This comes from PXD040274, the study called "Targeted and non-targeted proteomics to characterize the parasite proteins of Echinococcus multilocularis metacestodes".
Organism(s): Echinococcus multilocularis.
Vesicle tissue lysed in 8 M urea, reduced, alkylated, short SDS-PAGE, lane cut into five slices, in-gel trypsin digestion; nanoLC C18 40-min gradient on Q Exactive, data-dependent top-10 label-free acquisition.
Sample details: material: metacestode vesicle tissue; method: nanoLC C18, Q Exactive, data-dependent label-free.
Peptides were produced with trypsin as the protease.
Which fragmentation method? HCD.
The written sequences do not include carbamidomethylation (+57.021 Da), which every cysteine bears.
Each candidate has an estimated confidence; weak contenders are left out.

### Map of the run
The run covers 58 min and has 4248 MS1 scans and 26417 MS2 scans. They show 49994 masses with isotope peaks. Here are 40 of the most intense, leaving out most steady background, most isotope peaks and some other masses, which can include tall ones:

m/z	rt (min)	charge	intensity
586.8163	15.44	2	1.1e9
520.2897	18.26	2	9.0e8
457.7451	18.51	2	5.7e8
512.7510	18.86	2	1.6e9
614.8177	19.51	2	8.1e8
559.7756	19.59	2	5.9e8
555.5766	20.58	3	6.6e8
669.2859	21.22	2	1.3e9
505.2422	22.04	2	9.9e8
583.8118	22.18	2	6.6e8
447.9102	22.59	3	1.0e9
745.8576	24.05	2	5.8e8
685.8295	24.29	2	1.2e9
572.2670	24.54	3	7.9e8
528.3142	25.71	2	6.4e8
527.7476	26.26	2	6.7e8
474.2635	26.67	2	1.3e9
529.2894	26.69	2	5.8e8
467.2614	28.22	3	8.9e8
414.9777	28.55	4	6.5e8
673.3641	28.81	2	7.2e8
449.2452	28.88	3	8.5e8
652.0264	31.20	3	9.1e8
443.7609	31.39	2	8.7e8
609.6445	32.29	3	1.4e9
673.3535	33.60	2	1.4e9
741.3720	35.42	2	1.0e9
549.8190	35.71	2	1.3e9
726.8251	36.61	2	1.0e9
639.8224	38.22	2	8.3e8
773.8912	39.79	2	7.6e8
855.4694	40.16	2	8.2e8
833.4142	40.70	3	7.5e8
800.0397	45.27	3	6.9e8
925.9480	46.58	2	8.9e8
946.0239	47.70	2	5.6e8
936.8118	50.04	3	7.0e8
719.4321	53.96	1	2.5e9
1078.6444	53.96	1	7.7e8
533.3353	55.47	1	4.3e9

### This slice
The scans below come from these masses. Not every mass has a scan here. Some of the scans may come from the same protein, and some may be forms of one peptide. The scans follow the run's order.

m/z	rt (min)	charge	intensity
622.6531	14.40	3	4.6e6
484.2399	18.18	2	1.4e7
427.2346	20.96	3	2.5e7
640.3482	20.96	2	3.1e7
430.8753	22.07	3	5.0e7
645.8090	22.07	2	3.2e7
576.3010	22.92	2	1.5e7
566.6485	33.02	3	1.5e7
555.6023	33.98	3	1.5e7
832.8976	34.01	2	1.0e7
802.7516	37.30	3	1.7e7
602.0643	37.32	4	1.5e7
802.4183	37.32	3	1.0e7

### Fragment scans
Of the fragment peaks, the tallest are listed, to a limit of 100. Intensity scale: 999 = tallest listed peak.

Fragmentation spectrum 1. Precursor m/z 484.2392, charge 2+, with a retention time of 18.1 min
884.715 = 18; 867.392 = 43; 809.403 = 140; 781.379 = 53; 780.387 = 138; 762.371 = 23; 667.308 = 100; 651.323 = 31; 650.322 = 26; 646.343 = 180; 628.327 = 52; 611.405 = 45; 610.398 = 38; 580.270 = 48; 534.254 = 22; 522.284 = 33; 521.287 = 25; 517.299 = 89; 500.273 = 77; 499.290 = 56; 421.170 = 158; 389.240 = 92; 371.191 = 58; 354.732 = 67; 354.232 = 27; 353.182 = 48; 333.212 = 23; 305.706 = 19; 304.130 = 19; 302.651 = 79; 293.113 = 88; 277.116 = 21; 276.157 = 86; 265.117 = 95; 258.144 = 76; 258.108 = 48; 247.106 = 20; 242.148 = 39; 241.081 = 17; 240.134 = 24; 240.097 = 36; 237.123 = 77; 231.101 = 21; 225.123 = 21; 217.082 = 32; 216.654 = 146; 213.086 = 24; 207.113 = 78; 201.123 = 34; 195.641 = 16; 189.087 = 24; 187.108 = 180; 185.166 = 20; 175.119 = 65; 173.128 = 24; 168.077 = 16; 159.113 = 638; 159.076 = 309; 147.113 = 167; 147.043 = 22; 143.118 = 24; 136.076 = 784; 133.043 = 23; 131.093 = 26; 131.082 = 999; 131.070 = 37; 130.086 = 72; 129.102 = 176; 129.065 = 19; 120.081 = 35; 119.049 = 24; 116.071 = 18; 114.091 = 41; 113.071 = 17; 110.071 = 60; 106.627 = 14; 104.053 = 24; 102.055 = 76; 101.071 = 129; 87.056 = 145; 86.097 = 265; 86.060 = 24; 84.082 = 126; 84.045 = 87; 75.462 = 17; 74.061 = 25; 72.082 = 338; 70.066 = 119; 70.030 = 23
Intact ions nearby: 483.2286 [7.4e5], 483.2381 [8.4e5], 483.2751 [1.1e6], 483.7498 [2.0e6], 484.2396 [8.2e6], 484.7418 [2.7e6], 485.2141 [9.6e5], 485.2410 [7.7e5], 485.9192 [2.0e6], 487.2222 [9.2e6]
Matched peaks: 131.082 [a2]; 136.076 [imm Y]; 159.076 [b2]; 86.097 [imm L/I]; 646.343 [y5]; 129.102 [y1-18]; 147.113 [y1]; 421.170 [internal-YEQ]; 809.403 [y6]; 101.071 [imm Q]; 84.082 [imm K-17]; 265.117 [internal-YE-28]; 389.240 [y3]; 517.299 [y4]; 293.113 [internal-YE]; 84.045 [imm E-18]; 276.157 [y2]; 500.273 [y4-17]; 258.144 [y2-18]; 102.055 [imm E]; 130.086 [y1-17]; 371.191 [internal-EQL]; 499.290 [y4-18]; 628.327 [y5-18]; 353.182 [internal-EQL-18]; 258.108 [internal-EQ]; 242.148 [internal-QL]; 240.097 [internal-EQ-18]; 534.254 [internal-YEQL]; 304.130 [b3-18]
Assignment: SAYEQLEK (secure, 99%)
From: Mitochondrial import receptor subunit tom70 (EmuJ_001104500, A0A068YET1)

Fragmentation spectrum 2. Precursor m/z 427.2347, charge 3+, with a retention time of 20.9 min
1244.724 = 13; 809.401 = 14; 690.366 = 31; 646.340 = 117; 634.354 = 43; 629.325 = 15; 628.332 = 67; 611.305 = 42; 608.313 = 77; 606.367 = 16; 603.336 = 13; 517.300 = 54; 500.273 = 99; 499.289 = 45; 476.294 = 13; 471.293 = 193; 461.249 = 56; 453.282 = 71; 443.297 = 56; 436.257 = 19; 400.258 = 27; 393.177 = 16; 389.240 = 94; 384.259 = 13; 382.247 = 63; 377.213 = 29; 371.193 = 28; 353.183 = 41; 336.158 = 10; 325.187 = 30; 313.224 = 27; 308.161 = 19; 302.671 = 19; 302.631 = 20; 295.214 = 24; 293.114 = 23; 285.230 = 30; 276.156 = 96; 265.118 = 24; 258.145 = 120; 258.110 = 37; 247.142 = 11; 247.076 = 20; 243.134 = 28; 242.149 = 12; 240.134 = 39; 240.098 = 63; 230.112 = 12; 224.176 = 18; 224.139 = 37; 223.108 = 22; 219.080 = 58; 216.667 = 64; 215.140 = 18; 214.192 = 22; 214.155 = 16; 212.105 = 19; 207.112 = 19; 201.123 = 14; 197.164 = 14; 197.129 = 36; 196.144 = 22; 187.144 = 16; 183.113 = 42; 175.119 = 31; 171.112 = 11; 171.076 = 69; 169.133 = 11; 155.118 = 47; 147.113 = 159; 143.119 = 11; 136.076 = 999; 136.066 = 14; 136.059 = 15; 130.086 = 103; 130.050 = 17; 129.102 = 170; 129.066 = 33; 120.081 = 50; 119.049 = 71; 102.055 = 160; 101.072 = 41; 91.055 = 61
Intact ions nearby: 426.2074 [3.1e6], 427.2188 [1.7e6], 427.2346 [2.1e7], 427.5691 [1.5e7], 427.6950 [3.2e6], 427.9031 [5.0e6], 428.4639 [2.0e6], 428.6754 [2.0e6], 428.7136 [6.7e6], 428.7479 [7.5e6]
Against scan 1, this peptide measures about 312.22 Da heavier. Recurring here: scan 1's y1, y2, y3, y4, y5 and y6. Shifted by that mass: scan 1's b2 to 471.293 (b5 here).
Matched peaks: 136.076 [imm Y]; 471.293 [b5]; 129.102 [y1-18]; 102.055 [imm E]; 147.113 [y1]; 258.145 [y2-18]; 646.340 [y5]; 130.086 [y1-17]; 500.273 [y4-17]; 276.156 [y2]; 389.240 [y3]; 453.282 [b5-18]; 628.332 [y5-18]; 382.247 [b4-18]; 240.098 [internal-EQ-18]; 443.297 [a5]; 517.300 [y4]; 499.289 [y4-18]; 634.354 [b6]; 353.183 [internal-EQL-18]; 101.072 [imm Q]; 258.110 [internal-EQ]; 285.230 [a3]; 371.193 [internal-EQL]; 243.134 [internal-LE]; 400.258 [b4]; 313.224 [b3]; 295.214 [b3-18]; 265.118 [internal-YE-28]; 293.114 [internal-YE]; 214.192 [a2]; 212.105 [internal-ASA-18]; 224.176 [b2-18]; 215.140 [internal-LE-28]; 393.177 [internal-ASAY]; 214.155 [internal-QL-28]; 809.401 [y6]; 242.149 [internal-QL]; 230.112 [internal-ASA]
Assignment: KLASAYEQLEK (secure, 99%)
From: Mitochondrial import receptor subunit tom70 (EmuJ_001104500, A0A068YET1)

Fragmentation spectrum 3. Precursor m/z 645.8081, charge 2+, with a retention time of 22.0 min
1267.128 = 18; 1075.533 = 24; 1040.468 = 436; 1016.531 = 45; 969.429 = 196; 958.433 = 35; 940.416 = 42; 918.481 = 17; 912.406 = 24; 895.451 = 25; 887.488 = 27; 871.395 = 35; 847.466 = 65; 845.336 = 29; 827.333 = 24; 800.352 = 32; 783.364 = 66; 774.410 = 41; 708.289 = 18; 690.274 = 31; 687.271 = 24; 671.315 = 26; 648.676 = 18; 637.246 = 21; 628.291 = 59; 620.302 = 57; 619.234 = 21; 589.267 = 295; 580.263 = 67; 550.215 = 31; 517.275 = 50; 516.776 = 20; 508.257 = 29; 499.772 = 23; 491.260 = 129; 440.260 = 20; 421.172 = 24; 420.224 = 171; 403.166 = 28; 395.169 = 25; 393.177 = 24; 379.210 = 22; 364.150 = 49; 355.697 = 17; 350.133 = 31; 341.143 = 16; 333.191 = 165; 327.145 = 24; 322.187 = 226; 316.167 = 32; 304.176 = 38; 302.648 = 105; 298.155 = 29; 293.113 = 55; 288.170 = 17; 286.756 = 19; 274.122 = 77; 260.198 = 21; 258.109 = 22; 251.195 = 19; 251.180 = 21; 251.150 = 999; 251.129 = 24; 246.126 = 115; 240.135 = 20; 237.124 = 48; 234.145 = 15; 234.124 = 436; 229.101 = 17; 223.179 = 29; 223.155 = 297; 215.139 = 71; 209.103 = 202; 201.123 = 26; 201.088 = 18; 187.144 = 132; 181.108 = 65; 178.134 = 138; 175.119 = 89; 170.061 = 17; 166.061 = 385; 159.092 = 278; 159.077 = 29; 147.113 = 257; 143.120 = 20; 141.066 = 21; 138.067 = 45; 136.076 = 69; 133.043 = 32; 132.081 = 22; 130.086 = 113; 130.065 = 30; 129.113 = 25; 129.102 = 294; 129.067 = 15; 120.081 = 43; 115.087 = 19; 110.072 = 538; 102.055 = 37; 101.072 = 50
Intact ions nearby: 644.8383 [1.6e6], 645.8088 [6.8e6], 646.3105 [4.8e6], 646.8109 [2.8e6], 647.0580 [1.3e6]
Matched peaks: 251.150 [b2]; 110.072 [imm H]; 1040.468 [y9]; 223.155 [a2]; 589.267 [y10(2+)]; 129.102 [y1-18]; 159.092 [imm W]; 147.113 [y1]; 322.187 [b3]; 209.103 [internal-HA]; 969.429 [y8]; 420.224 [y3]; 333.191 [y2]; 491.260 [y4]; 130.086 [y1-17]; 136.076 [imm Y]; 580.263 [y10-18(2+)]; 783.364 [y6]; 181.108 [internal-HA-28]; 620.302 [y5]; 293.113 [internal-EY]; 101.072 [internal-AG-28]; 364.150 [internal-YEA]; 940.416 [b9-18]; 304.176 [b3-18]; 102.055 [imm E]; 871.395 [b8]; 958.433 [b9]; 800.352 [b7]; 316.167 [y2-17]; 350.133 [internal-GEY]; 508.257 [b5]; 159.077 [internal-AS]; 671.315 [b6]; 395.169 [internal-HAGE]; 912.406 [y7]; 421.172 [internal-AGEY]; 379.210 [b4]; 258.109 [internal-AGE]; 141.066 [internal-AS-18]; 201.088 [internal-EA]; 129.067 [internal-AG]
Assignment: LHAGEYEASWK (secure, 99%)
From: Mitochondrial import receptor subunit tom70 (EmuJ_001104500, A0A068YET1)

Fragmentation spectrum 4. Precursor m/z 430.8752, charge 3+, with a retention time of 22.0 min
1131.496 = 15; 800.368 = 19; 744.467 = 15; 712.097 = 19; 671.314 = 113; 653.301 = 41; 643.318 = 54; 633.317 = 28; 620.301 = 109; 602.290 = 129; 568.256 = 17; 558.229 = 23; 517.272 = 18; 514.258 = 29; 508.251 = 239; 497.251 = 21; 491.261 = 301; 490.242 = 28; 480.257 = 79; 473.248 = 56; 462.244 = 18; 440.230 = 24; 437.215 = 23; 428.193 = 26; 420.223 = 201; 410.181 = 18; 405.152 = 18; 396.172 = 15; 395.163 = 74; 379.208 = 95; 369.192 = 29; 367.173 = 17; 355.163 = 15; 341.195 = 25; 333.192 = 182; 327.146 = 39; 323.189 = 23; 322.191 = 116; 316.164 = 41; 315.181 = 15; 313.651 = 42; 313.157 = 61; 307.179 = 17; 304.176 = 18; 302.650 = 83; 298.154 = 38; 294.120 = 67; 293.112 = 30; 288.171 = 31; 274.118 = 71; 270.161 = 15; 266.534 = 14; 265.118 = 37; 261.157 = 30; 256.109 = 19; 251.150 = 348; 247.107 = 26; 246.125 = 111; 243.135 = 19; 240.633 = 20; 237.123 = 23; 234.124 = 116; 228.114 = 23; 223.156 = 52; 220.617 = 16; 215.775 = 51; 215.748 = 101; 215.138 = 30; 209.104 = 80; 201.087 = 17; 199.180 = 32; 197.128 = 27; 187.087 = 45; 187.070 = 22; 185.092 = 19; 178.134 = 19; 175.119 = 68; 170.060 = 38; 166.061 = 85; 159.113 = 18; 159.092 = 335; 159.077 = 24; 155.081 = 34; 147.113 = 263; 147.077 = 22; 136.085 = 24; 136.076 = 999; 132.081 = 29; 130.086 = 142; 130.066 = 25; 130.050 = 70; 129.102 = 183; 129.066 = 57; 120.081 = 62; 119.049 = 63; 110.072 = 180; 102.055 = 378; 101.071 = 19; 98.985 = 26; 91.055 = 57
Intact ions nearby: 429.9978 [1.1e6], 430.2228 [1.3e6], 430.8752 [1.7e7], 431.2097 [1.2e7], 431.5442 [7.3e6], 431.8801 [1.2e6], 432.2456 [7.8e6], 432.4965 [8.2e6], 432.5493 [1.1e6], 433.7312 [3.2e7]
The same neutral mass as scan 3, in a different charge state and at about the same time. Shared peaks include scan 3's b4, b5, b6, y1, y2, y3, y4 and y5.
Matched peaks: 136.076 [imm Y]; 102.055 [imm E]; 251.150 [b2]; 159.092 [imm W]; 491.261 [y4]; 147.113 [y1]; 508.251 [b5]; 420.223 [y3]; 129.102 [y1-18]; 333.192 [y2]; 110.072 [imm H]; 130.086 [y1-17]; 602.290 [y5-18]; 671.314 [b6]; 246.125 [internal-SW-28]; 620.301 [y5]; 379.208 [b4]; 209.104 [internal-HA]; 480.257 [a5]; 274.118 [internal-SW]; 129.066 [internal-AG]; 473.248 [y4-18]; 643.318 [a6]; 223.156 [a2]; 653.301 [b6-18]; 316.164 [y2-17]; 265.118 [internal-EY-28]; 293.112 [internal-EY]; 490.242 [b5-18]; 159.077 [internal-AS]; 187.070 [internal-GE]; 256.109 [internal-SW-18]; 101.071 [internal-AG-28]; 304.176 [b3-18]; 201.087 [internal-EA]; 315.181 [y2-18]
Assignment: LHAGEYEASWK (secure, 99%)
From: Mitochondrial import receptor subunit tom70 (EmuJ_001104500, A0A068YET1)

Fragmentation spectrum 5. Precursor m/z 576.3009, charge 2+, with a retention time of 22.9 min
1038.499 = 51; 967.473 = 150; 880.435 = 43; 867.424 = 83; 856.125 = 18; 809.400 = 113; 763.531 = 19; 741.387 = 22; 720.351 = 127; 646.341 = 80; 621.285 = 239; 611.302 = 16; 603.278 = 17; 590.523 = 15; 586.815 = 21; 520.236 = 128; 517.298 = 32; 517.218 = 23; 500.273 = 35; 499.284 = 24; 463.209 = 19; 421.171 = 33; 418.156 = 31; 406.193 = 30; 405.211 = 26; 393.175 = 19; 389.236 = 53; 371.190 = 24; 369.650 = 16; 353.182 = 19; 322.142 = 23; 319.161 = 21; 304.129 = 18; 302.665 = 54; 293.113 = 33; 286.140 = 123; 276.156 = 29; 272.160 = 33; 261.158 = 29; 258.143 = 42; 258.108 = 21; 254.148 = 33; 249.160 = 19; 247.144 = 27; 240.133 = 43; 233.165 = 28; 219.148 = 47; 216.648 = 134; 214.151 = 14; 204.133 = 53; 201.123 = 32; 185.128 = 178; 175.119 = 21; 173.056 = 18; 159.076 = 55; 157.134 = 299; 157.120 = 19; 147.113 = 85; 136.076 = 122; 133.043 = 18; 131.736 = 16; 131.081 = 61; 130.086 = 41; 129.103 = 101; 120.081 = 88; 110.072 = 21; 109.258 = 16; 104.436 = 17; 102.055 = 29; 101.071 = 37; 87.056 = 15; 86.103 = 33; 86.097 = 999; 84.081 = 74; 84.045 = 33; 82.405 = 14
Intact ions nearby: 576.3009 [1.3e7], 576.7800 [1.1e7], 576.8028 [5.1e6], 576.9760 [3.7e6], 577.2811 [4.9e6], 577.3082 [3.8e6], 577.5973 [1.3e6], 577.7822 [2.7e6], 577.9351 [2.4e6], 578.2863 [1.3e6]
Relative to scan 2, the neutral mass is about 128.10 Da lighter. Shared peaks include scan 2's y1, y2, y3, y4, y5 and y6. Moved by the same mass: that scan's b3 to 185.128 (b2 here), b4 to 272.160 (b3 here).
Matched peaks: 86.097 [imm L/I]; 157.134 [a2]; 185.128 [b2]; 967.473 [y8]; 136.076 [imm Y]; 809.400 [y6]; 129.103 [y1-18]; 147.113 [y1]; 646.341 [y5]; 84.081 [imm K-17]; 131.081 [internal-AS-28]; 159.076 [internal-AS]; 389.236 [y3]; 1038.499 [y9]; 880.435 [y7]; 258.143 [y2-18]; 130.086 [y1-17]; 101.071 [imm Q]; 500.273 [y4-17]; 254.148 [b3-18]; 293.113 [internal-YE]; 421.171 [internal-YEQ]; 272.160 [b3]; 84.045 [imm E-18]; 517.298 [y4]; 102.055 [imm E]; 276.156 [y2]; 405.211 [y6(2+)]; 371.190 [internal-EQL]; 499.284 [y4-18]; 322.142 [internal-SAY]; 258.108 [internal-EQ]; 353.182 [internal-EQL-18]; 393.175 [internal-ASAY]; 304.129 [internal-SAY-18]
Assignment: LASAYEQLEK (secure, 99%)
From: Mitochondrial import receptor subunit tom70 (EmuJ_001104500, A0A068YET1)
Apparently also in the isolation window: GDIFVTGGSDGK (2+, m/z 576.78): 173.056 [b2]; 204.133 [y2]; 286.140 [b3]; 319.161 [y3]; 406.193 [y4]; 520.236 [y6]; 621.285 [y7]; 720.351 [y8]; 867.424 [y9]

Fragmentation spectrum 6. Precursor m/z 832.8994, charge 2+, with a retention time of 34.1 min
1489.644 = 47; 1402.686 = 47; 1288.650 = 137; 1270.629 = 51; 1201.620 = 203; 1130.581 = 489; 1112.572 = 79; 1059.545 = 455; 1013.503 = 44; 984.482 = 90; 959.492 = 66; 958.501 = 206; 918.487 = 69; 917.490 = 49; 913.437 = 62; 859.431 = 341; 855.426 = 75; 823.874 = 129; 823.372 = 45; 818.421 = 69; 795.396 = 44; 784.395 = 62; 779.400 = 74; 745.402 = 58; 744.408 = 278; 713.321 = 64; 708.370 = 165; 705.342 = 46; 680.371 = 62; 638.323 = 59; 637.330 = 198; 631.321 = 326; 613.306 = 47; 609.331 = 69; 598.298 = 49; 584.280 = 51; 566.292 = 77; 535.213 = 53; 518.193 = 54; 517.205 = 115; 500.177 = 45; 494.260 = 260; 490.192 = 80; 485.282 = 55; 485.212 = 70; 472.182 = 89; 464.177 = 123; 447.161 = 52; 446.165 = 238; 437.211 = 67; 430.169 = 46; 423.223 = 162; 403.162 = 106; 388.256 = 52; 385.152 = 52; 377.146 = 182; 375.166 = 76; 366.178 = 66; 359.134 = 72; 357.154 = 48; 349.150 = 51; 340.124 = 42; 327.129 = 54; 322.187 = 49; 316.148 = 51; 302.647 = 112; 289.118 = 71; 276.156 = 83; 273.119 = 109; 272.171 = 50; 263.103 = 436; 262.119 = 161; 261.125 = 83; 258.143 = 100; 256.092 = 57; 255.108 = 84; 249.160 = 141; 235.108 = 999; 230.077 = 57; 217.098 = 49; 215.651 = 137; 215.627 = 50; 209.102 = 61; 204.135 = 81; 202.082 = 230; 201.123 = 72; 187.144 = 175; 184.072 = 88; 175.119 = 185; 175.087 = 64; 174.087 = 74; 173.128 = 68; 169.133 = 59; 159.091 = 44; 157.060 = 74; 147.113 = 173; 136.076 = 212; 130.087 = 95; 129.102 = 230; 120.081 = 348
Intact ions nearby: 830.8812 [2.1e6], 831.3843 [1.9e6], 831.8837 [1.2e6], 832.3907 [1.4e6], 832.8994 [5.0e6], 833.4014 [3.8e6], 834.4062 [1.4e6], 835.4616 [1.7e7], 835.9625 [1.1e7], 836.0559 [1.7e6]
Matched peaks: 235.108 [a2]; 1130.581 [y10]; 1059.545 [y9]; 263.103 [b2]; 120.081 [imm F]; 859.431 [y7]; 631.321 [y5]; 744.408 [y6]; 494.260 [y4]; 446.165 [b4-18]; 202.082 [internal-NS]; 129.102 [y1-18]; 958.501 [y8]; 1201.620 [y11]; 377.146 [b3]; 147.113 [y1]; 423.223 [y3]; 262.119 [internal-FN]; 1288.650 [y12]; 464.177 [b4]; 517.205 [b5-18]; 273.119 [internal-NSA]; 258.143 [y2-18]; 130.087 [y1-17]; 184.072 [internal-NS-18]; 255.108 [internal-NSA-18]; 276.156 [y2]; 1112.572 [y10-18]; 174.087 [internal-NS-28]; 359.134 [b3-18]; 201.123 [internal-TV]; 485.212 [internal-HAFE]; 173.128 [internal-TV-28]; 437.211 [internal-DLHA]; 366.178 [internal-DLH]; 209.102 [internal-HA]; 518.193 [b5-17]; 535.213 [b5]; 316.148 [internal-TVD]; 349.150 [a3]; 322.187 [internal-LHA]; 613.306 [y5-18]; 1402.686 [y13]
Assignment: DFNSAATVDLHAFEK (secure, 99%)
From: Mitochondrial import receptor subunit tom70 (EmuJ_001104500, A0A068YET1)
Apparently also in the isolation window: YIQNNLVLDSDALGK (2+, m/z 831.94): 204.135 [y2]; 388.256 [y4]; 705.342 [y7]; 818.421 [y8]; 917.490 [y9]

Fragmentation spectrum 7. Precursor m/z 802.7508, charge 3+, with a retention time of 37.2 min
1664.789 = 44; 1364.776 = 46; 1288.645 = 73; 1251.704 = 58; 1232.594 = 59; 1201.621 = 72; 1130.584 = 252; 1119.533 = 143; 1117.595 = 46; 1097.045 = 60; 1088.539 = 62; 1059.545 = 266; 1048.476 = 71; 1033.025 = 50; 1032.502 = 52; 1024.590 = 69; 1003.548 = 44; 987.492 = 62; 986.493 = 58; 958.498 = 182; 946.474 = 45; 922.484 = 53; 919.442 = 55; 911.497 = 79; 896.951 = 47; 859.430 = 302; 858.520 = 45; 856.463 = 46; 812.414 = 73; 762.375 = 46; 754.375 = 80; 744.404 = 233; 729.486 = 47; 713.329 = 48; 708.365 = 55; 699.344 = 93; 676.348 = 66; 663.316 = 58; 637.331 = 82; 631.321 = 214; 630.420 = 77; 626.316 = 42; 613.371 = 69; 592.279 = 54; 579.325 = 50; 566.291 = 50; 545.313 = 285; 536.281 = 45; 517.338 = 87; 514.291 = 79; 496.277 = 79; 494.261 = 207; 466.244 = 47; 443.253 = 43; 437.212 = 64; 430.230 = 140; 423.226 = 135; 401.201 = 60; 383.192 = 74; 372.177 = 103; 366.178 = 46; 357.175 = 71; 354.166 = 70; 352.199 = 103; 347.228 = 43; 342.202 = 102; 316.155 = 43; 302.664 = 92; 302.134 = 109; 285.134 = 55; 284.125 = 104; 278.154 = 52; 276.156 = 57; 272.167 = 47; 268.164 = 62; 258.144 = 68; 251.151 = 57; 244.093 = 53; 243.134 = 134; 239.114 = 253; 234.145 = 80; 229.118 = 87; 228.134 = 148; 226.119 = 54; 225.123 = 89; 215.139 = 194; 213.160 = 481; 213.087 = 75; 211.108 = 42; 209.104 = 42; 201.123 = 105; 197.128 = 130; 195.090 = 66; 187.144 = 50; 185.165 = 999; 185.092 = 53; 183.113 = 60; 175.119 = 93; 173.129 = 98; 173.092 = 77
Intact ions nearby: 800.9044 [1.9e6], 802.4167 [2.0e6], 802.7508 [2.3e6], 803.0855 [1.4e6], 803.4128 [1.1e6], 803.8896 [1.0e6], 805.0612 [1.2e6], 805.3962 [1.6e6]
Matched peaks: 185.165 [a2]; 213.160 [b2]; 859.430 [y7]; 1059.545 [y9]; 1130.584 [y10]; 744.404 [y6]; 631.321 [y5]; 494.261 [y4]; 958.498 [y8]; 423.226 [y3]; 302.134 [internal-ETA]; 201.123 [internal-TV]; 284.125 [internal-ETA-18]; 342.202 [b3]; 173.129 [internal-TV-28]; 229.118 [internal-VE]; 514.291 [b5]; 496.277 [b5-18]; 173.092 [internal-TA]; 1288.645 [y12]; 1201.621 [y11]; 258.144 [y2-18]; 437.212 [internal-DLHA]; 1088.539 [y20-17(2+)]; 401.201 [internal-VETA]; 183.113 [internal-TV-18]; 1097.045 [y20(2+)]; 251.151 [internal-LH]; 276.156 [y2]; 896.951 [y16(2+)]; 1117.595 [b10]; 366.178 [internal-DLH]; 946.474 [y17(2+)]; 1664.789 [y15]; 1003.548 [b9]; 443.253 [b4]; 211.108 [internal-VE-18]; 209.104 [internal-HA]
Assignment: LVETAVKDFNSAATVDLHAFEK with an M+1 precursor (secure, 99%)
From: Mitochondrial import receptor subunit tom70 (EmuJ_001104500, A0A068YET1)

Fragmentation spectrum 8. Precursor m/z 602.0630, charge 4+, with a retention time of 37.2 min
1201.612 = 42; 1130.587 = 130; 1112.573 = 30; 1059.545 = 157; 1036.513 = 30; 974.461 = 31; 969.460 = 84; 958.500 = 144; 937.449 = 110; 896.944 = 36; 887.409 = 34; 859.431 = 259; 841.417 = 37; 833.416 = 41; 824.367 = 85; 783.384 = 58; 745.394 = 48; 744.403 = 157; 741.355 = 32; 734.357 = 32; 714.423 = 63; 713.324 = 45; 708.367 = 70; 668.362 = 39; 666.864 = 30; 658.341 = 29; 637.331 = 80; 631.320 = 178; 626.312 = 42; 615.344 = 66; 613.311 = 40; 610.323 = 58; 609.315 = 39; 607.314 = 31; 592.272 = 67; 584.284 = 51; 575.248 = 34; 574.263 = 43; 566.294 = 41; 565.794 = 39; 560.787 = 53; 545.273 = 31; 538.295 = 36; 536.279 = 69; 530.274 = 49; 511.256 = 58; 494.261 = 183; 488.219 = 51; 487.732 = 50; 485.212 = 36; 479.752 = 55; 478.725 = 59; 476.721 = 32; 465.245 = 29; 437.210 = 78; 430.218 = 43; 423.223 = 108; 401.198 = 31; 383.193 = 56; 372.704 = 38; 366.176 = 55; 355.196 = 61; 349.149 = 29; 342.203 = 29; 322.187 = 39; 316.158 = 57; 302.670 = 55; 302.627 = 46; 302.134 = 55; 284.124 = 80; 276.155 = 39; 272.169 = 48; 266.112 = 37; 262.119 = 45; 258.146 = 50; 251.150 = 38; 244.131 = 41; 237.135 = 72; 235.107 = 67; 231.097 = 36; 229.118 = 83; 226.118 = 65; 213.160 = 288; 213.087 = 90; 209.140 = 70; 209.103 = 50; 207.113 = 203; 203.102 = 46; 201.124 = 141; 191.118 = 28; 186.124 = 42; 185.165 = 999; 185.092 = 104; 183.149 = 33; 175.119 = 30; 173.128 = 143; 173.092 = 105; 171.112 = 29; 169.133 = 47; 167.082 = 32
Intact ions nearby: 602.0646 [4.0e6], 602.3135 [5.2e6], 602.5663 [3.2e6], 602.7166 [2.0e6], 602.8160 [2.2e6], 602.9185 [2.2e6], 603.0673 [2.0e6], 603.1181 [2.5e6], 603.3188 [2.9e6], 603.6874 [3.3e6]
Compared with scan 6, this peptide measures about 740.44 Da heavier. Shared peaks include scan 6's y4, y5, y6, y7, y8, y9, y10 and y11.
Matched peaks: 185.165 [a2]; 213.160 [b2]; 859.431 [y7]; 494.261 [y4]; 631.320 [y5]; 1059.545 [y9]; 744.403 [y6]; 958.500 [y8]; 173.128 [internal-TV-28]; 201.124 [internal-TV]; 1130.587 [y10]; 423.223 [y3]; 173.092 [internal-TA]; 213.087 [internal-ET-18]; 229.118 [internal-VE]; 284.124 [internal-ETA-18]; 316.158 [y5(2+)]; 302.134 [internal-ETA]; 479.752 [y8(2+)]; 366.176 [internal-DLH]; 209.103 [internal-HA]; 258.146 [y2-18]; 530.274 [y9(2+)]; 203.102 [internal-ET-28]; 262.119 [internal-FN]; 430.218 [y7(2+)]; 1201.612 [y11]; 566.294 [y10(2+)+i]; 244.131 [internal-KD]; 613.311 [y5-18]; 565.794 [y10(2+)]; 276.155 [y2]; 322.187 [internal-LHA]; 251.150 [internal-LH]; 372.704 [y6(2+)]; 841.417 [y7-18]; 231.097 [internal-ET]; 485.212 [internal-HAFE]; 896.944 [y16(2+)]; 1112.573 [y10-18]; 171.112 [internal-AV]; 465.245 [internal-VDLH]; 342.203 [b3]; 349.149 [internal-FNS]
Assignment: LVETAVKDFNSAATVDLHAFEK (secure, 99%)
From: Mitochondrial import receptor subunit tom70 (EmuJ_001104500, A0A068YET1)

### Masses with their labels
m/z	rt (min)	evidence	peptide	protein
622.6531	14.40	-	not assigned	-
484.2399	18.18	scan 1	SAYEQLEK	Mitochondrial import receptor subunit tom70 (A0A068YET1)
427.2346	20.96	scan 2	KLASAYEQLEK	Mitochondrial import receptor subunit tom70 (A0A068YET1)
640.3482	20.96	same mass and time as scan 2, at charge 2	KLASAYEQLEK	Mitochondrial import receptor subunit tom70 (A0A068YET1)
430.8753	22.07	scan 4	LHAGEYEASWK	Mitochondrial import receptor subunit tom70 (A0A068YET1)
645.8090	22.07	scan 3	LHAGEYEASWK	Mitochondrial import receptor subunit tom70 (A0A068YET1)
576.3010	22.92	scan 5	LASAYEQLEK	Mitochondrial import receptor subunit tom70 (A0A068YET1)
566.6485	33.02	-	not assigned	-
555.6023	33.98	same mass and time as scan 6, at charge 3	DFNSAATVDLHAFEK	Mitochondrial import receptor subunit tom70 (A0A068YET1)
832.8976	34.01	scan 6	DFNSAATVDLHAFEK	Mitochondrial import receptor subunit tom70 (A0A068YET1)
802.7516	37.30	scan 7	LVETAVKDFNSAATVDLHAFEK with an M+1 precursor	Mitochondrial import receptor subunit tom70 (A0A068YET1)
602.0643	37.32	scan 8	LVETAVKDFNSAATVDLHAFEK	Mitochondrial import receptor subunit tom70 (A0A068YET1)
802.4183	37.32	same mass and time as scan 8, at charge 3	LVETAVKDFNSAATVDLHAFEK	Mitochondrial import receptor subunit tom70 (A0A068YET1)

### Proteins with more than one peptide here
- Scans 1, 2, 3, 4, 5, 6, 7 and 8: 6 peptides of Mitochondrial import receptor subunit tom70 (EmuJ_001104500, A0A068YET1). These scans cover residues 255-265 and 270-302 of its 618 residues.